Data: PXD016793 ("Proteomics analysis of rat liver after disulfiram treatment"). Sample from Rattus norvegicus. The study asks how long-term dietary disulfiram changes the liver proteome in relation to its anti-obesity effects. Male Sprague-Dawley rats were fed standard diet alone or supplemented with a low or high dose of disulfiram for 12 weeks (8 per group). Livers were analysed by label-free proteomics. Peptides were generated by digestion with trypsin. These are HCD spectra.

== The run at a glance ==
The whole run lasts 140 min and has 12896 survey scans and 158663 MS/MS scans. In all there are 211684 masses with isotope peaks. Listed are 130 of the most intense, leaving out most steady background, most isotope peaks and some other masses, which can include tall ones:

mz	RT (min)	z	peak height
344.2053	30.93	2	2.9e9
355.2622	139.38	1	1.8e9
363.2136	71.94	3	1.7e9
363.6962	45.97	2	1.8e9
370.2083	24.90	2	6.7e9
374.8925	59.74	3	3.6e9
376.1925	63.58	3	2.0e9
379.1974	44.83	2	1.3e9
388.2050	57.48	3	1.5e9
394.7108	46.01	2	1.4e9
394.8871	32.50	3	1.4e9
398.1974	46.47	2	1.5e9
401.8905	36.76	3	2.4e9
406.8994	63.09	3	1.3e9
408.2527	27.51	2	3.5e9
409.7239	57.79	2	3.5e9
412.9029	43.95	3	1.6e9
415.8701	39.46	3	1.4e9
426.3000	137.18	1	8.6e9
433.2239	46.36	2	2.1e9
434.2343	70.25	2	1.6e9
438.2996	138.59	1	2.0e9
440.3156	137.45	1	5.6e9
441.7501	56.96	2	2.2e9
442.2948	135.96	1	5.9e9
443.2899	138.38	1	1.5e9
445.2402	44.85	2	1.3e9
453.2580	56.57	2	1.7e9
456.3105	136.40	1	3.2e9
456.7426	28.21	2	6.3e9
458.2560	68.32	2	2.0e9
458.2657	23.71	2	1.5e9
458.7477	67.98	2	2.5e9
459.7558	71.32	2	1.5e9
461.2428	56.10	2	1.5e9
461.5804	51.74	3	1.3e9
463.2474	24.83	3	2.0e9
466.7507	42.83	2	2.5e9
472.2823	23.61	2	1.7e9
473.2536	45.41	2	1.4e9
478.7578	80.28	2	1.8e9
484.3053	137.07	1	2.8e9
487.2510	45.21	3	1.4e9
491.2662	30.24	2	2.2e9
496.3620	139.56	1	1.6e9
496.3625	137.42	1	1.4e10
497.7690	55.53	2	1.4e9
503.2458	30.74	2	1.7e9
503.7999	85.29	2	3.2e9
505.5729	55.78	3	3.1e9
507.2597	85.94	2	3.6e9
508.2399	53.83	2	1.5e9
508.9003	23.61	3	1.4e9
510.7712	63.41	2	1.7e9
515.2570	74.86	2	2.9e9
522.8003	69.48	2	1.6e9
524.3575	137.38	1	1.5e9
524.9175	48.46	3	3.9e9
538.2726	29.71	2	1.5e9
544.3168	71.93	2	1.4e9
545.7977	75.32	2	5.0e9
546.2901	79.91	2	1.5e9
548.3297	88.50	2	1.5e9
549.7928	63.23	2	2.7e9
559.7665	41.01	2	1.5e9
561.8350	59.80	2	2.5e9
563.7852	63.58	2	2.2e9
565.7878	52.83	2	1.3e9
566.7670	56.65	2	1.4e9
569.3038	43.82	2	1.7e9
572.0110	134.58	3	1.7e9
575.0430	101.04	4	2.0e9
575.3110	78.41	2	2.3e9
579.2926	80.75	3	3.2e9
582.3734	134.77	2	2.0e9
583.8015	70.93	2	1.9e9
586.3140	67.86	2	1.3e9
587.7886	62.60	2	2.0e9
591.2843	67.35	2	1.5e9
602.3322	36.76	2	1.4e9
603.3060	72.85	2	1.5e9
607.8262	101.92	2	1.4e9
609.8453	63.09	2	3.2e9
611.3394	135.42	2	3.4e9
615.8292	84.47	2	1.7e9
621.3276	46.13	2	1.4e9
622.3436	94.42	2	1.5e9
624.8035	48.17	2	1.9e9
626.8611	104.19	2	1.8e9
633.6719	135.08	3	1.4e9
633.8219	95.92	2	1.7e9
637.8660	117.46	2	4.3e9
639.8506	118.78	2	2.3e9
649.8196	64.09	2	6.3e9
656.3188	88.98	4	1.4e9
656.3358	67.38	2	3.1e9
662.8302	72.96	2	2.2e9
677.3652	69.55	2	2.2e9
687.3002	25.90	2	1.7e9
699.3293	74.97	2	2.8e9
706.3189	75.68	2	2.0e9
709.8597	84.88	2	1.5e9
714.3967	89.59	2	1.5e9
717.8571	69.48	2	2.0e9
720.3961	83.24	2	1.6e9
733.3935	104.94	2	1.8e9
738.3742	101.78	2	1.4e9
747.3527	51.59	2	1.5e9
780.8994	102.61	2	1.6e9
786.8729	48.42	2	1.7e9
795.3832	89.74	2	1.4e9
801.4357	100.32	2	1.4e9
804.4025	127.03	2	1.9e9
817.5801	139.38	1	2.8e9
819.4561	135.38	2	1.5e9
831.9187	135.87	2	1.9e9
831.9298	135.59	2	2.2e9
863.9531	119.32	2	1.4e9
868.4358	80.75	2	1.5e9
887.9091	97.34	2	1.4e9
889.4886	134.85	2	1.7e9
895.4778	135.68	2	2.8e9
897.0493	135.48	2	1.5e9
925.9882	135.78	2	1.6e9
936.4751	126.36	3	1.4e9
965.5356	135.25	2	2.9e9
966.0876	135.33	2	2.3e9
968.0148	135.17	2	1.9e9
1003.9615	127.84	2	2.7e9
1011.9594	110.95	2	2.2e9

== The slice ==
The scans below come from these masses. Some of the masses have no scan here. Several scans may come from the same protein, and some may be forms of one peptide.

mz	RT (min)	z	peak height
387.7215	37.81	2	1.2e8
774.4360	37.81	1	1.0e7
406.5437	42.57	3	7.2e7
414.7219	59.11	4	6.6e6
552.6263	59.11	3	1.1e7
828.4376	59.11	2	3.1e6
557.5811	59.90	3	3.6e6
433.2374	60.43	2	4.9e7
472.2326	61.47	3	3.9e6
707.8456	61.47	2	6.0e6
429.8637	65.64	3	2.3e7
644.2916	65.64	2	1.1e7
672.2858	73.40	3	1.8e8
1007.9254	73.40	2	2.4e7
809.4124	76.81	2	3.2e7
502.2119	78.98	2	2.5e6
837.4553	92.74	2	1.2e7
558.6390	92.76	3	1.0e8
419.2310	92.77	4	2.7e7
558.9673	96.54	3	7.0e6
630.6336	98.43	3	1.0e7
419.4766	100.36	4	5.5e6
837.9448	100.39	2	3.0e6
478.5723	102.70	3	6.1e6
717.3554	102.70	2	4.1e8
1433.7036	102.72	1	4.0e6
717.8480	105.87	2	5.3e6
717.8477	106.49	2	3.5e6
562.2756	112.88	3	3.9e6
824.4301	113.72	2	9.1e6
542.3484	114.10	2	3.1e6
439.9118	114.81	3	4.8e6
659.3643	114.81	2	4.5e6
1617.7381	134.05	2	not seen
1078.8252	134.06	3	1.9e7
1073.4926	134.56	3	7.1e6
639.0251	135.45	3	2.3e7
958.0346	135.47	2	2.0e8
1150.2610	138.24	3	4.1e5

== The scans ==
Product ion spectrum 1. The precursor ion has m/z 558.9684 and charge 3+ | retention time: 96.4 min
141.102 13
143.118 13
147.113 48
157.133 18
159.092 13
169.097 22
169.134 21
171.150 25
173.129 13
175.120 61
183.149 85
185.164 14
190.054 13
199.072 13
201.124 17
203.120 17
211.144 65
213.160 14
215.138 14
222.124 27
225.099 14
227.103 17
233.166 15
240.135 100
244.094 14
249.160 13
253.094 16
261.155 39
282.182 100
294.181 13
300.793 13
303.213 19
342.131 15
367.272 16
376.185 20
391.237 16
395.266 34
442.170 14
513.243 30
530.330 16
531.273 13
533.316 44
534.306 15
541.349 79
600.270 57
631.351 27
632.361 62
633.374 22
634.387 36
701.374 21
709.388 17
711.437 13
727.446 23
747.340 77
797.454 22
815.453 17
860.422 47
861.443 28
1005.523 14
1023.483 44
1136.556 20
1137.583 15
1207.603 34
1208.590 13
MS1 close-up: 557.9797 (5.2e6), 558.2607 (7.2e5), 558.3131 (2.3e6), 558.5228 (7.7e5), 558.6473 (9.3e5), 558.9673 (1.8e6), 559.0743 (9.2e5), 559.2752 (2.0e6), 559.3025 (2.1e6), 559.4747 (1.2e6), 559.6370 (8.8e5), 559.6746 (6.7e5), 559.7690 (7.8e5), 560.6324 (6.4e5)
Best hit: EKPLALYIFSHN(deam)NK (prob. 90%); or EKPLALYIFSHNN(deam)K (prob. 5%)
The peaks do not settle the modification site.
Source protein: Aldehyde dehydrogenase family 3 member A2 (Aldh3a2, P30839)
Peak annotations (top candidate): 147.113 y1+, 169.097 b3-H2O++, 240.135 b2-H2O+, 261.155 y2+, 282.182 internal-PLA, 376.185 y3+, 395.266 internal-PLAL, 513.243 y4+, 600.270 y5+, 634.387 b6-H2O+, 709.388 y12++, 747.340 y6+, 797.454 b7-H2O+, 815.453 b7+, 860.422 y7+, 1023.483 y8+, 1136.556 y9+, 1207.603 y10+

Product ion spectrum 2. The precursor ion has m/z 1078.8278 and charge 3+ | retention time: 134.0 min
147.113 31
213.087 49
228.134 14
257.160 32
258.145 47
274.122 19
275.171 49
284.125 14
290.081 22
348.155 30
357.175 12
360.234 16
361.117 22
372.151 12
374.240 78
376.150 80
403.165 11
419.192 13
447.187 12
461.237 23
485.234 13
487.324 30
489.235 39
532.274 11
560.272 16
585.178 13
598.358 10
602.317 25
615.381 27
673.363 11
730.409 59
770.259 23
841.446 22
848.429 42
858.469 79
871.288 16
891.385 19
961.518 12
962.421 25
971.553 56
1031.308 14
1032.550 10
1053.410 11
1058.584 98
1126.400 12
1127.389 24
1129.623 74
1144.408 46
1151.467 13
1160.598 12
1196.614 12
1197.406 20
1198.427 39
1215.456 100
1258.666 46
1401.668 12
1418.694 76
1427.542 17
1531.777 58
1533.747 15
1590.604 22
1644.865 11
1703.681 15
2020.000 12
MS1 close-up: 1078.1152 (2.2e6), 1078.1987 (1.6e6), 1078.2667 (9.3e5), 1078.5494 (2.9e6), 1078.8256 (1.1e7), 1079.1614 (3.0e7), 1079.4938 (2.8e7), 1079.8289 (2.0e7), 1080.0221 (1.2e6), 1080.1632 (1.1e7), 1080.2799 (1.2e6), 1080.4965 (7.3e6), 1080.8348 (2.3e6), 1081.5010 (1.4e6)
Best hit: YM(ox)NC(cam)GQTC(cam)IAPDYILC(cam)EASLQDQIVQK (prob. 99%)
Source protein: a variant or close relative of Aldehyde dehydrogenase family 3 member A2 (Aldh3a2, P30839)
Peak annotations: 147.113 y1+, 213.087 internal-PD, 228.134 internal-VQ, 257.160 y2-H2O+, 258.145 y2-NH3+, 274.122 internal-C(cam)I, 275.171 y2+, 284.125 internal-APD, 290.081 internal-C(cam)E, 357.175 internal-LQD, 361.117 internal-C(cam)EA, 372.151 internal-QDQ, 374.240 y3+, 376.150 internal-PDY, 403.165 internal-LC(cam)E, 447.187 internal-APDY, 485.234 internal-LQDQ, 487.324 y4+, 489.235 internal-PDYI, 585.178 b4+, 598.358 y5-NH3+, 602.317 internal-PDYIL, 615.381 y5+, 730.409 y6+, 770.259 b6+, 841.446 y7-NH3+, 858.469 y7+, 971.553 y8+, 1058.584 y9+, 1126.400 b9-H2O+, 1127.389 b9-NH3+, 1129.623 y10+, 1151.467 b10-CH4SO+, 1198.427 b10-NH3+, 1215.456 b10+, 1258.666 y11+, 1401.668 y12-NH3+, 1418.694 y12+, 1427.542 b12+, 1531.777 y13+, 1590.604 b13+, 1644.865 y14+, 1703.681 b14+, 2020.000 y17+

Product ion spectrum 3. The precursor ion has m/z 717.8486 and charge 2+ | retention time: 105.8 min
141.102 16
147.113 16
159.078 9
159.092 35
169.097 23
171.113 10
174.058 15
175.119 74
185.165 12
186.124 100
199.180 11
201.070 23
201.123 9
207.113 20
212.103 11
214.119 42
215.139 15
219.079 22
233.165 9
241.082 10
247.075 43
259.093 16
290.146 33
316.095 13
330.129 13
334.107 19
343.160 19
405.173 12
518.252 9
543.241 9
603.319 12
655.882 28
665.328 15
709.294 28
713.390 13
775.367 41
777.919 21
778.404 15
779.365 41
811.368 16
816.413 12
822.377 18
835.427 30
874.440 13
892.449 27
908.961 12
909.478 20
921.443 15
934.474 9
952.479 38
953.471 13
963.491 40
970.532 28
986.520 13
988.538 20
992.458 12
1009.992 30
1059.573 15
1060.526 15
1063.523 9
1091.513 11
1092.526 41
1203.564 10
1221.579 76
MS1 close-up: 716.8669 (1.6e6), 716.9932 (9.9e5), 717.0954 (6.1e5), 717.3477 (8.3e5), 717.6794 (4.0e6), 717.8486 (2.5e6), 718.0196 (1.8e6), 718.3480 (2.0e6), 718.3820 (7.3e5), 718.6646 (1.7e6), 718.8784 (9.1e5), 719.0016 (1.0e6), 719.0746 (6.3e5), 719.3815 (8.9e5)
Best hit: NVEEAINFIN(deam)DR (prob. 99%)
Source protein: Aldehyde dehydrogenase family 3 member A2 (Aldh3a2, P30839)
Peak annotations: 175.119 y1+, 186.124 a2+, 214.119 b2+, 290.146 y2+, 330.129 internal-EEA, 343.160 b3+, 405.173 y3+, 518.252 y4+, 543.241 b5+, 665.328 y5+, 779.365 y6+, 874.440 y7-H2O+, 892.449 y7+, 963.491 y8+, 1092.526 y9+, 1203.564 y10-H2O+, 1221.579 y10+

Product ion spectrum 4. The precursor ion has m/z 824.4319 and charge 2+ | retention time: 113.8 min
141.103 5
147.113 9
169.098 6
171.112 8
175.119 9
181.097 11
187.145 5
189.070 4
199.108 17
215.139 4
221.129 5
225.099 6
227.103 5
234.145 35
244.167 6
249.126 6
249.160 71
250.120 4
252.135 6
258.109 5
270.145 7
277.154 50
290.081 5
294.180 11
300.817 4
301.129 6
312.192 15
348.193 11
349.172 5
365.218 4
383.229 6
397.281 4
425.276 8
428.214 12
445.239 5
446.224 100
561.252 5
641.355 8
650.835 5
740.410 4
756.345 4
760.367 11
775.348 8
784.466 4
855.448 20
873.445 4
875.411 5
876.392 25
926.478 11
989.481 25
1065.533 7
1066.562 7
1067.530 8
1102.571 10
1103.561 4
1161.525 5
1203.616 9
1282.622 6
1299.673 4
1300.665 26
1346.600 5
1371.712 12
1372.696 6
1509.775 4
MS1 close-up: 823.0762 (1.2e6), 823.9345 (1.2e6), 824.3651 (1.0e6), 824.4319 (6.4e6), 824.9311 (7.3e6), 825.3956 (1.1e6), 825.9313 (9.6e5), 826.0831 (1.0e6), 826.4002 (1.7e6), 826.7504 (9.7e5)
Best hit: YIAPTILTDVDPN(deam)SK (prob. 99%)
Source protein: Aldehyde dehydrogenase family 3 member A2 (Aldh3a2, P30839)
Peak annotations: 141.103 internal-AP-CO, 147.113 y1+, 169.098 internal-AP, 171.112 internal-PT-CO, 181.097 internal-PT-H2O, 187.145 internal-TI-CO, 199.108 internal-PT, 215.139 internal-TI, 234.145 y2+, 249.160 a2+, 252.135 internal-APT-H2O, 270.145 internal-APT, 277.154 b2+, 294.180 internal-PTI-H2O, 312.192 internal-PTI, 348.193 b3+, 349.172 y3+, 383.229 internal-IAPT, 425.276 internal-PTIL, 428.214 y4-H2O+, 445.239 b4+, 446.224 y4+, 561.252 y5+, 641.355 internal-PTILTD, 650.835 y12++, 775.348 y7+, 876.392 y8+, 989.481 y9+, 1102.571 y10+, 1203.616 y11+, 1299.673 b12+, 1300.665 y12+, 1371.712 y13+

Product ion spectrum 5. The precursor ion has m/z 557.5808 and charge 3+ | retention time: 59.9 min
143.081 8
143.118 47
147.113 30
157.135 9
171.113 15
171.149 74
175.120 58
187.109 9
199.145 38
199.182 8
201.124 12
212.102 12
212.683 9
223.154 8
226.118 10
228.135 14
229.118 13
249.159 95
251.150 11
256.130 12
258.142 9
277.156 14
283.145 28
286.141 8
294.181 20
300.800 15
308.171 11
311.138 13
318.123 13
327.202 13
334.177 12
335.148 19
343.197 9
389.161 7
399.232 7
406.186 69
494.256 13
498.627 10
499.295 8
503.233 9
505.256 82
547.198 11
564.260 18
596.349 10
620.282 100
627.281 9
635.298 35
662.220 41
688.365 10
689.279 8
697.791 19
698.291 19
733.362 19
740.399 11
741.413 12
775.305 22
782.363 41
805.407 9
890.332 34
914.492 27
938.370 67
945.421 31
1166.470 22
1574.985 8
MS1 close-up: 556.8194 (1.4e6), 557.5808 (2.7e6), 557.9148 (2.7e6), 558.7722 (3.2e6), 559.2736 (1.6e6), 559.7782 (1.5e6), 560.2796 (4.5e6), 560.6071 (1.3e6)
Best hit: YIDRDC(cam)DLDVAC(cam)R (prob. 99%)
Source protein: Aldehyde dehydrogenase family 3 member A2 (Aldh3a2, P30839)
Peak annotations: 143.118 internal-VA-CO, 171.113 internal-VA, 175.120 y1+, 201.124 internal-ID-CO, 229.118 internal-ID, 249.159 a2+, 277.156 b2+, 286.141 internal-DVA, 318.123 y2-NH3+, 335.148 y2+, 389.161 y3-NH3+, 406.186 y3+, 505.256 y4+, 620.282 y5+, 689.279 y11-NH3++, 697.791 y11++, 698.291 y11++ iso1, 733.362 y6+, 938.370 b7+, 1166.470 b9+

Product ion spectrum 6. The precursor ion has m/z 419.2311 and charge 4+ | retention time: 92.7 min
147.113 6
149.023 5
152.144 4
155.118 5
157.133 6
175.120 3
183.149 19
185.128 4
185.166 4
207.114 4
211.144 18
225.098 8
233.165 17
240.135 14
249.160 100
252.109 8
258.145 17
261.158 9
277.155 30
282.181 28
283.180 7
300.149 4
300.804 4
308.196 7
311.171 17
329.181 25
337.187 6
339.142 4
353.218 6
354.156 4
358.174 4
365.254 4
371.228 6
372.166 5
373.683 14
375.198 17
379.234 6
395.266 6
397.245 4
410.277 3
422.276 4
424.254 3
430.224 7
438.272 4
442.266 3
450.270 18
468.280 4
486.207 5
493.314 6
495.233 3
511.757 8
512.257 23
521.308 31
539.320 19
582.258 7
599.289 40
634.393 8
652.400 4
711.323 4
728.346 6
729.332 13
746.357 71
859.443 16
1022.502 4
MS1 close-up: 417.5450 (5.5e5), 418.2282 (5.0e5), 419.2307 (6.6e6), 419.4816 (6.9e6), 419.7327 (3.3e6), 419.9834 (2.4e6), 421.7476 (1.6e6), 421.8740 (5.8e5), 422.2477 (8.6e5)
Compared with scan 1, this peptide measures about 0.99 Da lighter. The peaks in common include scan 1's y1+ and y2+. Shifted by that mass: that scan's y3+ to 375.198, y4+ to 512.257, y5+ to 599.289, y6+ to 746.357, y7+ to 859.443.
Best hit: EKPLALYIFSHNNK (prob. 99%)
Source protein: Aldehyde dehydrogenase family 3 member A2 (Aldh3a2, P30839)
Peak annotations: 147.113 y1+, 157.133 internal-LA-CO, 183.149 internal-PL-CO, 185.128 internal-LA, 211.144 internal-PL, 225.098 internal-SH, 240.135 b2-H2O+, 249.160 internal-LY-CO, 252.109 internal-HN, 258.145 b2+, 261.158 y2+, 277.155 internal-LY, 282.181 internal-PLA, 300.149 y5++, 337.187 b3-H2O+, 339.142 internal-SHN, 354.156 internal-FSH-H2O, 358.174 y3-NH3+, 372.166 internal-FSH, 373.683 y6++, 375.198 y3+, 395.266 internal-PLAL, 410.277 internal-KPLA, 430.224 y7++, 450.270 b4-H2O+, 468.280 b4+, 486.207 internal-FSHN, 495.233 y4-NH3+, 511.757 y8++, 512.257 y4+, 521.308 b5-H2O+, 539.320 b5+, 582.258 y5-NH3+, 599.289 y5+, 634.393 b6-H2O+, 652.400 b6+, 728.346 y6-H2O+, 729.332 y6-NH3+, 746.357 y6+, 859.443 y7+, 1022.502 y8+

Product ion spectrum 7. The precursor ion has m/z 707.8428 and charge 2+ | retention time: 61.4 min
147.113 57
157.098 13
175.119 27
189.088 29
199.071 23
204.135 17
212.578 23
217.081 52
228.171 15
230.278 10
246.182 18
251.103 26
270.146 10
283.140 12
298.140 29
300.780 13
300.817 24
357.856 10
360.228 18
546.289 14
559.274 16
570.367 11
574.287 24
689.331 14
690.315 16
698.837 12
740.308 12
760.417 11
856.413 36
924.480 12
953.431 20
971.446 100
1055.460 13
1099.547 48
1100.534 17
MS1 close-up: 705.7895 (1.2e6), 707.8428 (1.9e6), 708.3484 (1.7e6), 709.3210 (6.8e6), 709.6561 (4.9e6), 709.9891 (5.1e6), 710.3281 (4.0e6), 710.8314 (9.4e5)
Best hit: DTVKDFYGENVK (prob. 90%)
Source protein: Aldehyde dehydrogenase family 3 member A2 (Aldh3a2, P30839)
Peak annotations: 147.113 y1+, 189.088 a2+, 199.071 b2-H2O+, 217.081 b2+, 228.171 y2-H2O+, 246.182 y2+, 298.140 b3-H2O+, 360.228 y3+, 546.289 y5+, 559.274 b5+, 698.837 precursor-H2O++, 856.413 y7+, 953.431 y8-H2O+, 971.446 y8+, 1055.460 b9+, 1099.547 y9+

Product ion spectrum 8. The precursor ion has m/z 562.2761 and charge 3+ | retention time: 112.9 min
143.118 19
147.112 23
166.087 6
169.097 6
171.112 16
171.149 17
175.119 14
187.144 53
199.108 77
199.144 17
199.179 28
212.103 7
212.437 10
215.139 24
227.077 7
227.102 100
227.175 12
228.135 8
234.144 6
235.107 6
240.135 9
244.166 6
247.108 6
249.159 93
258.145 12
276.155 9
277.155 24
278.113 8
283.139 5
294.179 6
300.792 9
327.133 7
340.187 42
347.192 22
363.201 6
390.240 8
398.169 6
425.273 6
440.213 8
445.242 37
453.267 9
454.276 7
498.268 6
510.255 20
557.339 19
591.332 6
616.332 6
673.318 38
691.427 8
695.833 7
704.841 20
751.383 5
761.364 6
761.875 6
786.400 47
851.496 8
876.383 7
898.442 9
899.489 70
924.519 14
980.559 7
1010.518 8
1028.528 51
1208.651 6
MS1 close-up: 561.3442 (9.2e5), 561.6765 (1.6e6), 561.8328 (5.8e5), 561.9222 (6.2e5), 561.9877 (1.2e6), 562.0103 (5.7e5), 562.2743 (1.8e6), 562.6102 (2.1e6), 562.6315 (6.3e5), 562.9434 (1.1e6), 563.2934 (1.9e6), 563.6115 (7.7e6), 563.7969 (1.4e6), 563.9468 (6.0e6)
Best hit: unknown

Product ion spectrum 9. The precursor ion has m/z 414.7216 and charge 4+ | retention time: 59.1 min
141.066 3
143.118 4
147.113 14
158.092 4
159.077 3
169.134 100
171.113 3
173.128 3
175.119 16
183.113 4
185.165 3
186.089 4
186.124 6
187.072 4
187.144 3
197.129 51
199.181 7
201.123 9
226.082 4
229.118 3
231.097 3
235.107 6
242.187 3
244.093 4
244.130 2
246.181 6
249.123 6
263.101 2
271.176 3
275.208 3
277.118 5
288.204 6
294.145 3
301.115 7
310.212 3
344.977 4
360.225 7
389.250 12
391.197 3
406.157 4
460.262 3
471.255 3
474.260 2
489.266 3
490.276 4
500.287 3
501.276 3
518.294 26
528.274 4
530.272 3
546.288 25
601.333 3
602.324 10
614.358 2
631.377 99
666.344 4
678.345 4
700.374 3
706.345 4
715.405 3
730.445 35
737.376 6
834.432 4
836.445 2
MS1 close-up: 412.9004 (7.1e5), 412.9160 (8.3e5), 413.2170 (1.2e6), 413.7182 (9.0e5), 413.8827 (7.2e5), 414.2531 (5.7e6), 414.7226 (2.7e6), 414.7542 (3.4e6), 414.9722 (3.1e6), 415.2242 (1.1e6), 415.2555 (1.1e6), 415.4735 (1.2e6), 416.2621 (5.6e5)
Against scan 7, this peptide measures about 241.19 Da heavier. Shared peaks include scan 7's y1+, y2+, y3+ and y5+.
Best hit: IKDTVKDFYGENVK (prob. 90%)
Source protein: Aldehyde dehydrogenase family 3 member A2 (Aldh3a2, P30839)
Peak annotations: 147.113 y1+, 242.187 b2+, 246.181 y2+, 360.225 y3+, 471.255 y4-H2O+, 474.260 b8++, 489.266 y4+, 528.274 y5-H2O+, 546.288 y5+

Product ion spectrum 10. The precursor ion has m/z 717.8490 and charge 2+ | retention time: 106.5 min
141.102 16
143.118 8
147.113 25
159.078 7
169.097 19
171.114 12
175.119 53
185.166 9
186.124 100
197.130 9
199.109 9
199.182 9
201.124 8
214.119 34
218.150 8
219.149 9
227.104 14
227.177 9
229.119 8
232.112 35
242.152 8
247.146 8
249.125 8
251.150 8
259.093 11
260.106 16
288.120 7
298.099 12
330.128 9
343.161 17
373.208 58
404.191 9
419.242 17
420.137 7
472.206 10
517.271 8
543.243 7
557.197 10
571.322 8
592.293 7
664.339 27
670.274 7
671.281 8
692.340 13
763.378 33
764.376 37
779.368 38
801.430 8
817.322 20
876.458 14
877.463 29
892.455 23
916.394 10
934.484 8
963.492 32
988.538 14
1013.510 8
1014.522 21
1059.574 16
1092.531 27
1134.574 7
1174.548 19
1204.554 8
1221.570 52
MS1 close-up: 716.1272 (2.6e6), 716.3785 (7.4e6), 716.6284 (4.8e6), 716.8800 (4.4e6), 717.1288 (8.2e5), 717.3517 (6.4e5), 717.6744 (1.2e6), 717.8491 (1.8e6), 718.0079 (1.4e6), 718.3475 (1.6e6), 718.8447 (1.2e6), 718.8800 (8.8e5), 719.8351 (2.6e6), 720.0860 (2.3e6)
The same precursor as scan 3. A modification may sit on another residue here, which would move the fragments between the two sites. Recurring here: scan 3's b3+, b5+, y1+, y6+, y7+, y8+, y9+ and y10+.
Best hit: NVEEAIN(deam)FINDR (prob. 99%)
Source protein: Aldehyde dehydrogenase family 3 member A2 (Aldh3a2, P30839)
Peak annotations: 175.119 y1+, 186.124 a2+, 201.124 internal-VE-CO, 214.119 b2+, 229.119 internal-VE, 259.093 internal-EE, 330.128 internal-EEA, 343.161 b3+, 404.191 y3+, 472.206 b4+, 517.271 y4+, 543.243 b5+, 664.339 y5+, 779.368 y6+, 892.455 y7+, 963.492 y8+, 1092.531 y9+, 1204.554 y10-NH3+, 1221.570 y10+

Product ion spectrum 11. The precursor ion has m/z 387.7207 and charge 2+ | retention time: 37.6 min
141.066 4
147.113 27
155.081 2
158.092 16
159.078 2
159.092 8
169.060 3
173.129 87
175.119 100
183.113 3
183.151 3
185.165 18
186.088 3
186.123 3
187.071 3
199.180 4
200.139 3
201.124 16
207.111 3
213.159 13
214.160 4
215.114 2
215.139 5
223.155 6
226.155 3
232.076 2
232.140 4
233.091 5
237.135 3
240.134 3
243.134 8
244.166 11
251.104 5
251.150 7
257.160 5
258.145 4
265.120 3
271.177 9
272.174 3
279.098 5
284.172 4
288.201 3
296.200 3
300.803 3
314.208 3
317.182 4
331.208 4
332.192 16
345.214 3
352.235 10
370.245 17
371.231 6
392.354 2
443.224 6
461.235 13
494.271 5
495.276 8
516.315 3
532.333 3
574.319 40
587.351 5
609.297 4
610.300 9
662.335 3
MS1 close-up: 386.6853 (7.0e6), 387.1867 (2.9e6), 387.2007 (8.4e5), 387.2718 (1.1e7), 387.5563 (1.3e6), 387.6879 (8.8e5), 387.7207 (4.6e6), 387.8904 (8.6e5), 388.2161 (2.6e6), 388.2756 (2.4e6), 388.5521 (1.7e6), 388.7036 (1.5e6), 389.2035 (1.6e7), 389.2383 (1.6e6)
Best hit: SLLEGQK (prob. 90%)
Source protein: Aldehyde dehydrogenase family 3 member A2 (Aldh3a2, P30839)
Peak annotations: 147.113 y1+, 173.129 a2+, 183.113 b2-H2O+, 201.124 b2+, 257.160 y2-H2O+, 258.145 y2-NH3+, 296.200 b3-H2O+, 314.208 b3+, 332.192 y3+, 443.224 y4-H2O+, 461.235 y4+, 574.319 y5+

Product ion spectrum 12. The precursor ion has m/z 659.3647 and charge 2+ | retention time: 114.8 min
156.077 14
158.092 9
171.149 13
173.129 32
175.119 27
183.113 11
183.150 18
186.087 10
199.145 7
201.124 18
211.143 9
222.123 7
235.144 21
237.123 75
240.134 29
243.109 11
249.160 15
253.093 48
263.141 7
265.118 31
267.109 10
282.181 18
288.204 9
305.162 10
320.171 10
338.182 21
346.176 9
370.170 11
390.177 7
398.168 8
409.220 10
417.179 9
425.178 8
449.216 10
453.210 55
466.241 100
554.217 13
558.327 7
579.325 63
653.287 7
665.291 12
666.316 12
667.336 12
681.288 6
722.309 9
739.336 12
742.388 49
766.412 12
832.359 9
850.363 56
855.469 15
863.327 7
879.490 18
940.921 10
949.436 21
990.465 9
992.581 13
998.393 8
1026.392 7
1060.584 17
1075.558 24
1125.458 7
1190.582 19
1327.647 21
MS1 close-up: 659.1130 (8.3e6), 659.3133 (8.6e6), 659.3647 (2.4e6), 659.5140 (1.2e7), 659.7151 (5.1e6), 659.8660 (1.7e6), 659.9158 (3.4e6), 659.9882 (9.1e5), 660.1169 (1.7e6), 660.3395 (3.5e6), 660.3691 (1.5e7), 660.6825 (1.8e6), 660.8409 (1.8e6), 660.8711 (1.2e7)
Against scan 6, this peptide measures about 356.18 Da lighter. Moved by the same mass: scan 6's y4+ to 156.077 (y1+ here), y5+ to 243.109 (y2+ here), y6+ to 390.177 (y3+ here), y8+ to 666.316 (y5+ here).
Best hit: EKPLALYIFSH (prob. 70%); or anything else (prob. 30%)
Source protein: Aldehyde dehydrogenase family 3 member A2 (Aldh3a2, P30839), if the peptide is right
Peak annotations: 156.077 y1+, 240.134 b2-H2O+, 243.109 y2+, 390.177 y3+, 666.316 y5+, 1060.584 y9+

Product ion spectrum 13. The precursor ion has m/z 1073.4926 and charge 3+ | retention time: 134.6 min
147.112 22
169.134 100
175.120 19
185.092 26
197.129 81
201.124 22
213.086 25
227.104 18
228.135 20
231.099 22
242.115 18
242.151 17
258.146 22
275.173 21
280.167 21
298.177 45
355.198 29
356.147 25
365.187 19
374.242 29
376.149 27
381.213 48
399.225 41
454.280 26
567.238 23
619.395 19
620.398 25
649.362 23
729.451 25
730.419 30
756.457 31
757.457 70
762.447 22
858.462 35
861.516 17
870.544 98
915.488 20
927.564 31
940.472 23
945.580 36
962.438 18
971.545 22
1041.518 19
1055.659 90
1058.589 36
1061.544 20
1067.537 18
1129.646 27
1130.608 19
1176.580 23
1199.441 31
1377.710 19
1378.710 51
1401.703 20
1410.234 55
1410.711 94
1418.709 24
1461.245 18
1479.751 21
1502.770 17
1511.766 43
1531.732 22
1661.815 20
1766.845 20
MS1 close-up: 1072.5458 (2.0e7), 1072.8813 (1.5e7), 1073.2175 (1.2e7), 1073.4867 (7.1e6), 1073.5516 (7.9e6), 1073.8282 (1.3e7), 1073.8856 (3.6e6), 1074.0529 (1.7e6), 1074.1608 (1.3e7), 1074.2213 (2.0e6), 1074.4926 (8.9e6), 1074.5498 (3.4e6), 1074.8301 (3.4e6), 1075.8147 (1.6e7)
Compared with scan 2, this peptide measures about 16.01 Da lighter. Shared peaks include scan 2's y1+, y2+, y3+, y6+, y7+, y8+, y9+ and y12+. Moved by the same mass: that scan's b10+ to 1199.441.
Best hit: YMNC(cam)GQTC(cam)IAPDYILC(cam)EASLQDQIVQK (prob. 90%)
Source protein: a variant or close relative of Aldehyde dehydrogenase family 3 member A2 (Aldh3a2, P30839)
Peak annotations: 147.112 y1+, 258.146 y2-NH3+, 275.173 y2+, 374.242 y3+, 730.419 y6+, 858.462 y7+, 971.545 y8+, 1058.589 y9+, 1199.441 b10+, 1418.709 y12+

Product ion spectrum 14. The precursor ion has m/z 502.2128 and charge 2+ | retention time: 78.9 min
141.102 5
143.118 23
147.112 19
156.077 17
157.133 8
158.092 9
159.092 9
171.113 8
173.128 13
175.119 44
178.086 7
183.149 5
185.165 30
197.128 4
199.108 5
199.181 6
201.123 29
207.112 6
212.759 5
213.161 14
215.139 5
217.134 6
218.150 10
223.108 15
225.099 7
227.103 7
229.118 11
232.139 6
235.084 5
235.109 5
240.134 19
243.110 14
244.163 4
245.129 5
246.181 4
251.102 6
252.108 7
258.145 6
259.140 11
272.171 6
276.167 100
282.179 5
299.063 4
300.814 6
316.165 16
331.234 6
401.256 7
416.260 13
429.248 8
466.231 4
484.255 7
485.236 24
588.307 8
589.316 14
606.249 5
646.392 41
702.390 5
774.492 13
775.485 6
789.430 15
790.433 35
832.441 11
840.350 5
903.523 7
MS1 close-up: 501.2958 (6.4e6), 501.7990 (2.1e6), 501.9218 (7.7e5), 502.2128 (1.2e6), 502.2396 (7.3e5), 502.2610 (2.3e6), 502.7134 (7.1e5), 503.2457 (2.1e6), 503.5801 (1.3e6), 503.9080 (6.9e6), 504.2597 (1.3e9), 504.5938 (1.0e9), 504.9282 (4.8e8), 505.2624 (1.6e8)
Best hit: YSFDTFSH (prob. 80%); or anything else (prob. 20%)
Source protein: Aldehyde dehydrogenase family 3 member A2 (Aldh3a2, P30839), if the peptide is right
Peak annotations: 156.077 y1+, 223.108 a2+, 225.099 y2-H2O+, 243.110 y2+, 251.102 b2+, 606.249 y5+, 840.350 y7+

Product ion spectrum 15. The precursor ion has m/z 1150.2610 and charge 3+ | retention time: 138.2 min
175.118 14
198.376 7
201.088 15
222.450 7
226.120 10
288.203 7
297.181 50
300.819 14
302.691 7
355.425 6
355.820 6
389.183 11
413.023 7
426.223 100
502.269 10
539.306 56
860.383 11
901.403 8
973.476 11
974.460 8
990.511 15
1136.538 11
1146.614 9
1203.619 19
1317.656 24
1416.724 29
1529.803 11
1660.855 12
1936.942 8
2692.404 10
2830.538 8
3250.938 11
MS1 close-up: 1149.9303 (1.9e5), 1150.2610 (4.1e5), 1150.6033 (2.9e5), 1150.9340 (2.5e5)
Best hit: ILAELLPQYLDQDLYMIVNGGVEETTELLR (prob. 90%)
Source protein: Aldehyde dehydrogenase family 3 member A2 (Aldh3a2, P30839)
Peak annotations: 175.118 y1+, 288.203 y2+, 389.183 internal-PQY, 973.476 y8-NH3+, 990.511 y8+, 1146.614 y10+, 1203.619 y11+, 1317.656 y12+, 1416.724 y13+, 1529.803 y14+, 1660.855 y15+

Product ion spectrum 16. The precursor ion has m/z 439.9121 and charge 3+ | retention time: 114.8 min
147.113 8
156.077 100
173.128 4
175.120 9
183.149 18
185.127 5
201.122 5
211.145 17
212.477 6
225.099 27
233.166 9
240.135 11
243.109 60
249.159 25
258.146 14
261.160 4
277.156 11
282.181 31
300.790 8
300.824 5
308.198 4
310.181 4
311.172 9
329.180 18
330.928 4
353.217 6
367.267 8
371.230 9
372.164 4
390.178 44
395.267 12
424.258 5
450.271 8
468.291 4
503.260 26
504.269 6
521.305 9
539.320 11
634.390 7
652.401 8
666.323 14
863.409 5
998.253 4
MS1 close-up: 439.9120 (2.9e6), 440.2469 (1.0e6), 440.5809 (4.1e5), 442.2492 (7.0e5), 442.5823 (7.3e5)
Compared with scan 6, this peptide measures about 356.18 Da lighter. Recurring here: that scan's b2+, b4+, b5+ and b6+. Moved by the same mass: scan 6's y4+ to 156.077 (y1+ here), y5+ to 243.109 (y2+ here), y6+ to 390.178 (y3+ here), y7+ to 503.260 (y4+ here), y8+ to 666.323 (y5+ here).
Best hit: EKPLALYIFSH (prob. 98%)
Source protein: Aldehyde dehydrogenase family 3 member A2 (Aldh3a2, P30839)
Peak annotations: 156.077 y1+, 183.149 internal-PL-CO, 185.127 internal-LA, 211.145 internal-PL, 225.099 y2-H2O+, 240.135 b2-H2O+, 243.109 y2+, 249.159 internal-LY-CO, 258.146 b2+, 261.160 b5-H2O++, 277.156 internal-LY, 282.181 internal-PLA, 372.164 y3-H2O+, 390.178 y3+, 395.267 internal-PLAL, 450.271 b4-H2O+, 468.291 b4+, 503.260 y4+, 521.305 b5-H2O+, 539.320 b5+, 634.390 b6-H2O+, 652.401 b6+, 666.323 y5+

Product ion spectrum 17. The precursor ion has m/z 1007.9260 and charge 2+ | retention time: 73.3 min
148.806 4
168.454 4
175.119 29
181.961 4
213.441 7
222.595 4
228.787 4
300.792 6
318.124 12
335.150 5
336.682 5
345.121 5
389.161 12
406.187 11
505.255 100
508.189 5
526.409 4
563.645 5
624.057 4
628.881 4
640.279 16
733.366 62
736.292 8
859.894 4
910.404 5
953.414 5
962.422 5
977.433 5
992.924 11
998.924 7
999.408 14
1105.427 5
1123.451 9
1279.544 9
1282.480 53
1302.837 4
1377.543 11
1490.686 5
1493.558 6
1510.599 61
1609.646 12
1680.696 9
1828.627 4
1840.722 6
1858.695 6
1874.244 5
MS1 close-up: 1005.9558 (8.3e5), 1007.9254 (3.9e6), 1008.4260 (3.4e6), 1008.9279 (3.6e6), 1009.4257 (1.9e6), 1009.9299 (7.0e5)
Relative to scan 5, the neutral mass is about 344.12 Da heavier. Shared peaks include scan 5's y1+, y2+, y3+, y4+ and y6+. Shifted by that mass: scan 5's b7+ to 1282.480 (b10+ here), b9+ to 1510.599 (b12+ here).
Best hit: SPC(cam)YIDRDC(cam)DLDVAC(cam)R (prob. 99%)
Source protein: Aldehyde dehydrogenase family 3 member A2 (Aldh3a2, P30839)
Peak annotations: 175.119 y1+, 318.124 y2-NH3+, 335.150 y2+, 345.121 b3+, 389.161 y3-NH3+, 406.187 y3+, 505.255 y4+, 508.189 b4+, 640.279 y10++, 733.366 y6+, 736.292 b6+, 998.924 precursor-H2O++, 999.408 precursor-NH3++, 1105.427 y9-H2O+, 1123.451 y9+, 1279.544 y10+, 1282.480 b10+, 1377.543 b11-H2O+, 1493.558 b12-NH3+, 1510.599 b12+, 1609.646 b13+, 1680.696 b14+, 1840.722 b15+

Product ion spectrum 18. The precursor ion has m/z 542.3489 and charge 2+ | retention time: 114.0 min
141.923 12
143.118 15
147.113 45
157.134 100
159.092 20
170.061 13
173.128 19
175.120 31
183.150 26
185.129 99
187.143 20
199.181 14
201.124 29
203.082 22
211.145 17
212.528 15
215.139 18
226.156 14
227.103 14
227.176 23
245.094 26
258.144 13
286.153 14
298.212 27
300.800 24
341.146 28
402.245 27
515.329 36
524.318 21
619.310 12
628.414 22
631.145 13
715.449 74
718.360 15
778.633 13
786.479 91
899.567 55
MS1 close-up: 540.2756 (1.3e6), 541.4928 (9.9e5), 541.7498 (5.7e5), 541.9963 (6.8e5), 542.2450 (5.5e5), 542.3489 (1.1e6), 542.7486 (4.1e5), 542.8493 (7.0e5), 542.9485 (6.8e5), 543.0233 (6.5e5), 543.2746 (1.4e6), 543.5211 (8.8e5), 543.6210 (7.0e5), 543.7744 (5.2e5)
Best hit: ALLASLIVQR (prob. 99%)
Source protein: a variant or close relative of Aldehyde dehydrogenase family 3 member A2 (Aldh3a2, P30839)
Peak annotations: 157.134 a2+, 173.128 internal-SL-CO, 175.120 y1+, 185.129 b2+, 199.181 internal-LL-CO, 201.124 internal-SL, 227.176 internal-LL, 286.153 y2-NH3+, 298.212 b3+, 402.245 y3+, 515.329 y4+, 628.414 y5+, 715.449 y6+, 786.479 y7+, 899.567 y8+

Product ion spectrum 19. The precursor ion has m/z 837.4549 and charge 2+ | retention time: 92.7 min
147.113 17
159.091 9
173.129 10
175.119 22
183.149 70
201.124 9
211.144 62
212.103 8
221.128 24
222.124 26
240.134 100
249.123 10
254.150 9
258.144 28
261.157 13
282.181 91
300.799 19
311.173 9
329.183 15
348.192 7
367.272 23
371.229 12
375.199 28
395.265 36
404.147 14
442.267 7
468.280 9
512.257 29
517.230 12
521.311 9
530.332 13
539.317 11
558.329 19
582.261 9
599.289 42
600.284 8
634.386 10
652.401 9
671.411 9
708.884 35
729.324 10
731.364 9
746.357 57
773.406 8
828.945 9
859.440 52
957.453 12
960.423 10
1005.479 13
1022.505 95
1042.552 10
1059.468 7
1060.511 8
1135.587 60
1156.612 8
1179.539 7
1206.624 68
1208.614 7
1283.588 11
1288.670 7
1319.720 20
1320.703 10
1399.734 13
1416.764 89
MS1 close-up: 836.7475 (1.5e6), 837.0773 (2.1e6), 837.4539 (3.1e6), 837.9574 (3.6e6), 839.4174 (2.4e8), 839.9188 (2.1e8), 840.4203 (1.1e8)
The same neutral mass as scan 6, in a different charge state and at about the same time. Recurring here: scan 6's y1+, y2+, y3+, y4+, y5+, y6+, y7+ and y8+.
Best hit: EKPLALYIFSHNNK (prob. 99%)
Source protein: Aldehyde dehydrogenase family 3 member A2 (Aldh3a2, P30839)
Peak annotations: 147.113 y1+, 183.149 internal-PL-CO, 211.144 internal-PL, 240.134 b2-H2O+, 258.144 b2+, 261.157 y2+, 282.181 internal-PLA, 348.192 internal-ALY, 375.199 y3+, 395.265 internal-PLAL, 468.280 b4+, 512.257 y4+, 521.311 b5-H2O+, 539.317 b5+, 558.329 internal-PLALY, 582.261 y5-NH3+, 599.289 y5+, 634.386 b6-H2O+, 652.401 b6+, 671.411 internal-PLALYI, 708.884 y12++, 729.324 y6-NH3+, 746.357 y6+, 828.945 precursor-NH3++, 859.440 y7+, 1005.479 y8-NH3+, 1022.505 y8+, 1135.587 y9+, 1206.624 y10+, 1319.720 y11+, 1399.734 y12-NH3+, 1416.764 y12+

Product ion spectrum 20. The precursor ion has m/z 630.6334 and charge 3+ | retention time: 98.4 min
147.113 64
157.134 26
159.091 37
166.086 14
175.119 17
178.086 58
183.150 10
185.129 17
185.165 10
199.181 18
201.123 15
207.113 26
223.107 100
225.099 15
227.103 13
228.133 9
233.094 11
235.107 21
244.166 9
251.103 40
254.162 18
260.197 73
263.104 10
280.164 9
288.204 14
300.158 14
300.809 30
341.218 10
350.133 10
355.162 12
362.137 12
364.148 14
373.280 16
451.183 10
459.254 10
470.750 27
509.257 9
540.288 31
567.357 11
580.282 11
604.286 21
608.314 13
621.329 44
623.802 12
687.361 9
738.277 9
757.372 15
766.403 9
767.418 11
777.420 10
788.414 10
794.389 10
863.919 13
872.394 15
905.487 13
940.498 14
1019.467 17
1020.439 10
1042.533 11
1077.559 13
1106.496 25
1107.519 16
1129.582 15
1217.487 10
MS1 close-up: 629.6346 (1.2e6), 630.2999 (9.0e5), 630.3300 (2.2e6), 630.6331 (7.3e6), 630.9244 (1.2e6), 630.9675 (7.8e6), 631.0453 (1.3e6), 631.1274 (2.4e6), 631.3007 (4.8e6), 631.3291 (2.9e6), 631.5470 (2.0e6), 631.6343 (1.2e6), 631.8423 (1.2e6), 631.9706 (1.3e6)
Best hit: YSFDTFSHQRPC(triox)LLK (prob. 85%); or anything else (prob. 15%)
Source protein: Aldehyde dehydrogenase family 3 member A2 (Aldh3a2, P30839)
Peak annotations: 147.113 y1+, 223.107 a2+, 233.094 b2-H2O+, 251.103 b2+, 260.197 y2+, 350.133 internal-SFD, 362.137 internal-PC(triox)L, 364.148 internal-FDT, 373.280 y3+, 451.183 internal-SFDT, 509.257 internal-SHQR, 621.329 y5+, 777.420 y6+, 863.919 y14++, 872.394 b14++, 905.487 y7+, 1042.533 y8+, 1129.582 y9+

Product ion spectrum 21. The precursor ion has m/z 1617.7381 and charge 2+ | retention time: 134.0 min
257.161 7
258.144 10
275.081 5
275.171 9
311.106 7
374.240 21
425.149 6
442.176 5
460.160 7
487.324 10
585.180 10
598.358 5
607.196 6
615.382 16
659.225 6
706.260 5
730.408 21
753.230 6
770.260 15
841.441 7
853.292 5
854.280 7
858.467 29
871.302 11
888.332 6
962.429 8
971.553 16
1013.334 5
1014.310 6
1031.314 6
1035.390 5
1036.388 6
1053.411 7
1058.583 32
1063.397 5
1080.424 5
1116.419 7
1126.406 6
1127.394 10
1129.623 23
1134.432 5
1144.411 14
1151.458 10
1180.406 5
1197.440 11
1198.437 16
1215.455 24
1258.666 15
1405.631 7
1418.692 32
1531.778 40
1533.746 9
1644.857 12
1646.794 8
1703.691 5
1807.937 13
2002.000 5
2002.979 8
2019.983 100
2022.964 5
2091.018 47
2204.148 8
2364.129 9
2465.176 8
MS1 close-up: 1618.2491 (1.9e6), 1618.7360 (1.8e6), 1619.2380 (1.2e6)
The same neutral mass as scan 2, at another charge and at about the same time. Recurring here: scan 2's y7+, y8+, y9+, y10+, y11+, y12+, y13+ and y14+.
Best hit: YM(ox)NC(cam)GQTC(cam)IAPDYILC(cam)EASLQDQIVQK (prob. 99%)
Source protein: a variant or close relative of Aldehyde dehydrogenase family 3 member A2 (Aldh3a2, P30839)
Peak annotations: 257.161 y2-H2O+, 258.144 y2-NH3+, 275.081 internal-NC(cam), 275.171 y2+, 311.106 b2+, 374.240 y3+, 425.149 b3+, 460.160 internal-NC(cam)GQ, 487.324 y4+, 585.180 b4+, 598.358 y5-NH3+, 615.382 y5+, 706.260 b6-CH4SO+, 730.408 y6+, 753.230 b6-NH3+, 770.260 b6+, 841.441 y7-NH3+, 853.292 b7-H2O+, 854.280 b7-NH3+, 858.467 y7+, 871.302 b7+, 971.553 y8+, 1013.334 b8-H2O+, 1014.310 b8-NH3+, 1058.583 y9+, 1080.424 b9-CH4SO+, 1126.406 b9-H2O+, 1127.394 b9-NH3+, 1129.623 y10+, 1144.411 b9+, 1151.458 b10-CH4SO+, 1197.440 b10-H2O+, 1198.437 b10-NH3+, 1215.455 b10+, 1258.666 y11+, 1418.692 y12+, 1531.778 y13+, 1644.857 y14+, 1703.691 b14+, 1807.937 y15+, 2002.000 y17-H2O+, 2002.979 y17-NH3+, 2204.148 y19+

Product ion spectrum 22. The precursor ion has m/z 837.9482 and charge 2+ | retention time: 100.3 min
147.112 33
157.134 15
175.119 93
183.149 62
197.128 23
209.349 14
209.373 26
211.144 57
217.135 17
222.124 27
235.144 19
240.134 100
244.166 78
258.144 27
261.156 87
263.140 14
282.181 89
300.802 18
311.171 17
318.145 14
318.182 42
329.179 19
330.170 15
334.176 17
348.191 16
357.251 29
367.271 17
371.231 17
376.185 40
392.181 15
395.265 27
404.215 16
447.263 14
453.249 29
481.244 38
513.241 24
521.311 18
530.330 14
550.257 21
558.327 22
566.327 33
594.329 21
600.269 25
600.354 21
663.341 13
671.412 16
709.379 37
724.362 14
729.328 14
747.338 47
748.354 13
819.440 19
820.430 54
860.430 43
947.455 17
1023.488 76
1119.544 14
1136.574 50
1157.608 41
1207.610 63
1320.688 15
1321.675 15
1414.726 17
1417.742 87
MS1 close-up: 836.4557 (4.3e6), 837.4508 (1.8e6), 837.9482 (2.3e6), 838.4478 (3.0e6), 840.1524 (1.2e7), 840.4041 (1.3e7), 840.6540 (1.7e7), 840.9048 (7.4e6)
Same neutral mass as scan 1, at another charge, but 4 min later. Recurring here: scan 1's y4+, y5+, y6+, y7+, y8+, y9+, y10+ and y12++.
Best hit: EKPLALYIFSHN(deam)NK (prob. 98%)
Source protein: Aldehyde dehydrogenase family 3 member A2 (Aldh3a2, P30839)
Peak annotations: 147.112 y1+, 240.134 b2-H2O+, 258.144 b2+, 261.156 y2+, 282.181 internal-PLA, 348.191 internal-ALY, 376.185 y3+, 395.265 internal-PLAL, 513.241 y4+, 521.311 b5-H2O+, 558.327 internal-PLALY, 600.269 y5+, 671.412 internal-PLALYI, 709.379 y12++, 729.328 y6-H2O+, 747.338 y6+, 860.430 y7+, 1023.488 y8+, 1119.544 y9-NH3+, 1136.574 y9+, 1207.610 y10+, 1320.688 y11+, 1414.726 b12+, 1417.742 y12+

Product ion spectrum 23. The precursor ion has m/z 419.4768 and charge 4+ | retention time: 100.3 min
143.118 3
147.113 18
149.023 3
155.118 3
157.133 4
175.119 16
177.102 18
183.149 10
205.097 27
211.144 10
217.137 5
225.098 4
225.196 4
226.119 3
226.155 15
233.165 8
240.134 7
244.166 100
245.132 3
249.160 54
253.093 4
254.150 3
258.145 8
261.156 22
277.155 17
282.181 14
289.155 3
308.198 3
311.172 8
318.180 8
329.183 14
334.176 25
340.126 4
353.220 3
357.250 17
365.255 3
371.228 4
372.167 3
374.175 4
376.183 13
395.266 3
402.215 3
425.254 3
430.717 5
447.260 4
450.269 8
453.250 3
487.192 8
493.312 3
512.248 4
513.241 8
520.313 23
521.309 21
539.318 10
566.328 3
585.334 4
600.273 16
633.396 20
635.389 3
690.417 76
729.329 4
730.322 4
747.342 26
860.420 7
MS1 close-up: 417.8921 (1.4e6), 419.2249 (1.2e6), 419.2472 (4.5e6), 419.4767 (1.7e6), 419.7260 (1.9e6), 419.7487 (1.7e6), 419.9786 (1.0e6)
Same neutral mass as scan 22, at another charge and at about the same time. Recurring here: that scan's b2+, y1+, y2+, y3+, y4+, y5+, y6+ and y7+.
Best hit: EKPLALYIFSHN(deam)NK (prob. 85%); or EKPLALYIFSHNN(deam)K (prob. 10%)
The peaks do not settle the modification site.
Source protein: Aldehyde dehydrogenase family 3 member A2 (Aldh3a2, P30839)
Peak annotations (top candidate): 147.113 y1+, 240.134 b2-H2O+, 258.145 b2+, 261.156 y2+, 282.181 internal-PLA, 340.126 internal-SHN(deam), 372.167 internal-FSH, 374.175 y6++, 376.183 y3+, 395.266 internal-PLAL, 430.717 y7++, 450.269 b4-H2O+, 487.192 internal-FSHN(deam), 512.248 y8++, 513.241 y4+, 521.309 b5-H2O+, 539.318 b5+, 600.273 y5+, 729.329 y6-H2O+, 730.322 y6-NH3+, 747.342 y6+, 860.420 y7+

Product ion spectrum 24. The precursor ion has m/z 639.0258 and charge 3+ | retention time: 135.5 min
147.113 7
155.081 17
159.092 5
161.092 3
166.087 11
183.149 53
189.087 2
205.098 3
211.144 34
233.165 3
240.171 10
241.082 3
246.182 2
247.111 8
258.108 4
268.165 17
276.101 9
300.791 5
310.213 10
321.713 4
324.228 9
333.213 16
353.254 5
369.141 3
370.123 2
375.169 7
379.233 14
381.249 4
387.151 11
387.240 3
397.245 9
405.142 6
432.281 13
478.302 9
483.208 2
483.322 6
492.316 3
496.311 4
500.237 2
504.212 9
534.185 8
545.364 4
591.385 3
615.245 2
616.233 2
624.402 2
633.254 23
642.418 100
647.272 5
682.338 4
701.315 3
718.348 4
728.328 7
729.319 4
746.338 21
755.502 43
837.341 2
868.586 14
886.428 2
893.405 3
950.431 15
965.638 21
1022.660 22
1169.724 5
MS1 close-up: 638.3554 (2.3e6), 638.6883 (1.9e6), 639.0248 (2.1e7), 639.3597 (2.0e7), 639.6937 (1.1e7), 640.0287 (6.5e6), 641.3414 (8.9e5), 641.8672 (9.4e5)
Best hit: VM(ox)QEEIFGPILPIVSVK (prob. 99%)
Source protein: Aldehyde dehydrogenase family 3 member A2 (Aldh3a2, P30839)
Peak annotations: 147.113 y1+, 155.081 internal-GP, 183.149 internal-PI-CO, 205.098 internal-FG, 211.144 internal-PI, 246.182 y2+, 247.111 b2+, 258.108 internal-QE, 268.165 internal-GPI, 276.101 internal-M(ox)Q, 310.213 internal-PIV, 321.713 y6++, 324.228 internal-PIL, 333.213 y3+, 369.141 internal-QEE-H2O, 375.169 b3+, 381.249 internal-GPIL, 387.151 internal-QEE, 397.245 internal-PIVS, 405.142 internal-M(ox)QE, 432.281 y4+, 483.322 y9++, 496.311 internal-PIVSV, 500.237 internal-QEEI, 504.212 b4+, 534.185 internal-M(ox)QEE, 545.364 y5+, 615.245 b5-H2O+, 616.233 b5-NH3+, 624.402 y6-H2O+, 633.254 b5+, 642.418 y6+, 682.338 b6-CH4SO+, 718.348 a6+, 728.328 b6-H2O+, 729.319 b6-NH3+, 746.338 b6+, 755.502 y7+, 868.586 y8+, 886.428 b8-CH4SO+, 893.405 b7+, 950.431 b8+, 965.638 y9+, 1022.660 y10+, 1169.724 y11+

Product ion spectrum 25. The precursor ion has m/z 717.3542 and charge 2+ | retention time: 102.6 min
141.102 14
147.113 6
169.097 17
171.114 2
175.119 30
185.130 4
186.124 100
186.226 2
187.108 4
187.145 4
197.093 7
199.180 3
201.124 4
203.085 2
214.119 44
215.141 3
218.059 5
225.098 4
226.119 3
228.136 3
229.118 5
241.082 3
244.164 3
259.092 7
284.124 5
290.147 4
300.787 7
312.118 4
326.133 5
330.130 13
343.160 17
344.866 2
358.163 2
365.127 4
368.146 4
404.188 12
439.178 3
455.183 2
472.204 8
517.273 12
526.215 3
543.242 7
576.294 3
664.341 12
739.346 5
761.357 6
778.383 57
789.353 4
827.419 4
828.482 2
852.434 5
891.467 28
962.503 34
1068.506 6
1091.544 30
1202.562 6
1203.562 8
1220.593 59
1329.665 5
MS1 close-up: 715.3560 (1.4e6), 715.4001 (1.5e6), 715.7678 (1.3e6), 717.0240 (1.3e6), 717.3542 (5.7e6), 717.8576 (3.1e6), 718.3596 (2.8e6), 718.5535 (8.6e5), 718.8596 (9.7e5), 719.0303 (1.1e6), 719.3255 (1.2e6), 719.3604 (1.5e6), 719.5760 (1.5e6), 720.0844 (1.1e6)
Compared with scan 3, the neutral mass is about 0.99 Da lighter. The peaks in common include that scan's b2+, b3+, b5+, y1+ and y2+. Shifted by that mass: that scan's y3+ to 404.188, y4+ to 517.273, y5+ to 664.341, y6+ to 778.383, y7+ to 891.467.
Best hit: NVEEAINFINDR (prob. 99%)
Source protein: Aldehyde dehydrogenase family 3 member A2 (Aldh3a2, P30839)
Peak annotations: 175.119 y1+, 185.130 internal-AI, 186.124 a2+, 197.093 b2-NH3+, 201.124 internal-VE-CO, 214.119 b2+, 228.136 internal-IN, 229.118 internal-VE, 241.082 internal-EE-H2O, 259.092 internal-EE, 290.147 y2+, 312.118 internal-EEA-H2O, 326.133 b3-NH3+, 330.130 internal-EEA, 343.160 b3+, 358.163 internal-VEE, 404.188 y3+, 472.204 b4+, 517.273 y4+, 526.215 b5-NH3+, 543.242 b5+, 664.341 y5+, 761.357 y6-NH3+, 778.383 y6+, 891.467 y7+, 962.503 y8+, 1091.544 y9+, 1203.562 y10-NH3+, 1220.593 y10+

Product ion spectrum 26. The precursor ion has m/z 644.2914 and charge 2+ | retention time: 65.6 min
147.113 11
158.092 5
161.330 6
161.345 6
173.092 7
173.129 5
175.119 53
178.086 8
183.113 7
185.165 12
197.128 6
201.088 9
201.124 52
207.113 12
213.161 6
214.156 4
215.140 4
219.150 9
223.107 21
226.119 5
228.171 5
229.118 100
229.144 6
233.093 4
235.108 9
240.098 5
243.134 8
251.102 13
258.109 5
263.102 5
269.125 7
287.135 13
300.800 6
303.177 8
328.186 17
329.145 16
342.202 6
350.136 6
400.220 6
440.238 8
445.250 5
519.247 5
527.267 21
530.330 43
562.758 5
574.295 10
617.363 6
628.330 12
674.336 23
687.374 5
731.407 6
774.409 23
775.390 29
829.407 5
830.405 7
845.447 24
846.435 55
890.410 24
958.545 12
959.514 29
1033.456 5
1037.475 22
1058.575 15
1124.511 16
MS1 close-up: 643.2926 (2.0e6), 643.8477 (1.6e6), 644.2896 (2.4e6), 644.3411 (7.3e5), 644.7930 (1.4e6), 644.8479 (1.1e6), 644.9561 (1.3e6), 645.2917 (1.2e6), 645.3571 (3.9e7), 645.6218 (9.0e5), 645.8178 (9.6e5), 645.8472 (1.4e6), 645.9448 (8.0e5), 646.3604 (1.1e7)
Relative to scan 20, this peptide measures about 602.31 Da lighter. The peaks in common include scan 20's b2+. Moved by the same mass, divided by the ion's charge: that scan's y7+ to 303.177 (y2+ here), y9+ to 527.267 (y4+ here), y14++ to 562.758 (y9++ here).
Best hit: YSFDTFSHQR (prob. 99%)
Source protein: Aldehyde dehydrogenase family 3 member A2 (Aldh3a2, P30839)
Peak annotations: 158.092 y1-NH3+, 175.119 y1+, 223.107 a2+, 233.093 b2-H2O+, 251.102 b2+, 303.177 y2+, 350.136 internal-SFD, 440.238 y3+, 519.247 y8++, 527.267 y4+, 562.758 y9++, 674.336 y5+, 775.390 y6+, 890.410 y7+, 1037.475 y8+, 1124.511 y9+

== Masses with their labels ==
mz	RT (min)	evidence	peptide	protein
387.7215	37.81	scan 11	SLLEGQK	Aldh3a2
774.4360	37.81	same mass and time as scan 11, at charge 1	SLLEGQK	Aldh3a2
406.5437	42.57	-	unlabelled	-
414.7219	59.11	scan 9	IKDTVKDFYGENVK	Aldh3a2
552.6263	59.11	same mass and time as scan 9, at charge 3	IKDTVKDFYGENVK	Aldh3a2
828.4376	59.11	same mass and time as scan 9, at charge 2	IKDTVKDFYGENVK	Aldh3a2
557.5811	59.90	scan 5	YIDRDC(cam)DLDVAC(cam)R	Aldh3a2
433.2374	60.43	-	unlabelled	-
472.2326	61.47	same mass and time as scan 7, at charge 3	DTVKDFYGENVK	Aldh3a2
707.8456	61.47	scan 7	DTVKDFYGENVK	Aldh3a2
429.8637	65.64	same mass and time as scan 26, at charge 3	YSFDTFSHQR	Aldh3a2
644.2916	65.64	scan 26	YSFDTFSHQR	Aldh3a2
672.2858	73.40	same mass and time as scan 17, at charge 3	SPC(cam)YIDRDC(cam)DLDVAC(cam)R	Aldh3a2
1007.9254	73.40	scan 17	SPC(cam)YIDRDC(cam)DLDVAC(cam)R	Aldh3a2
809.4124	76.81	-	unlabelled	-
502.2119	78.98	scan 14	YSFDTFSH (uncertain)	Aldh3a2, if the peptide is right
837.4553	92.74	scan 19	EKPLALYIFSHNNK	Aldh3a2
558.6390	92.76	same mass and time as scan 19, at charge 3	EKPLALYIFSHNNK	Aldh3a2
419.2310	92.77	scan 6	EKPLALYIFSHNNK	Aldh3a2
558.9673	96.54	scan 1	EKPLALYIFSHN(deam)NK (site uncertain)	Aldh3a2
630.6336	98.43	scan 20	YSFDTFSHQRPC(triox)LLK	Aldh3a2
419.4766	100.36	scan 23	EKPLALYIFSHN(deam)NK (site uncertain)	Aldh3a2
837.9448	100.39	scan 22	EKPLALYIFSHN(deam)NK	Aldh3a2
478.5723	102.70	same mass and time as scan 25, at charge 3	NVEEAINFINDR	Aldh3a2
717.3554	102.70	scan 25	NVEEAINFINDR	Aldh3a2
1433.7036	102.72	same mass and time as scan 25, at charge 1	NVEEAINFINDR	Aldh3a2
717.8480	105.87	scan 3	NVEEAINFIN(deam)DR	Aldh3a2
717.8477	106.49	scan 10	NVEEAIN(deam)FINDR	Aldh3a2
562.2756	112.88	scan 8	unlabelled	-
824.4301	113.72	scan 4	YIAPTILTDVDPN(deam)SK	Aldh3a2
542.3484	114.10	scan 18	ALLASLIVQR	a variant or close relative of Aldh3a2
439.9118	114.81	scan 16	EKPLALYIFSH	Aldh3a2
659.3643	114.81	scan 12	EKPLALYIFSH (uncertain)	Aldh3a2, if the peptide is right
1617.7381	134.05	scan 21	YM(ox)NC(cam)GQTC(cam)IAPDYILC(cam)EASLQDQIVQK	a variant or close relative of Aldh3a2
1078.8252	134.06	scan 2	YM(ox)NC(cam)GQTC(cam)IAPDYILC(cam)EASLQDQIVQK	a variant or close relative of Aldh3a2
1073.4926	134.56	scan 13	YMNC(cam)GQTC(cam)IAPDYILC(cam)EASLQDQIVQK	a variant or close relative of Aldh3a2
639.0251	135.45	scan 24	VM(ox)QEEIFGPILPIVSVK	Aldh3a2
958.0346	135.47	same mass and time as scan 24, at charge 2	VM(ox)QEEIFGPILPIVSVK	Aldh3a2
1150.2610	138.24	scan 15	ILAELLPQYLDQDLYMIVNGGVEETTELLR	Aldh3a2

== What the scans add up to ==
- Scans 1, 2, 3, 4, 5, 6, 7, 9, 10, 11, 13, 15, 16, 17, 18, 19, 20, 21, 22, 23, 24, 25 and 26: 15 peptides of Aldehyde dehydrogenase family 3 member A2 (Aldh3a2, P30839) or of its close relatives. Scans 12 and 14 may belong here too.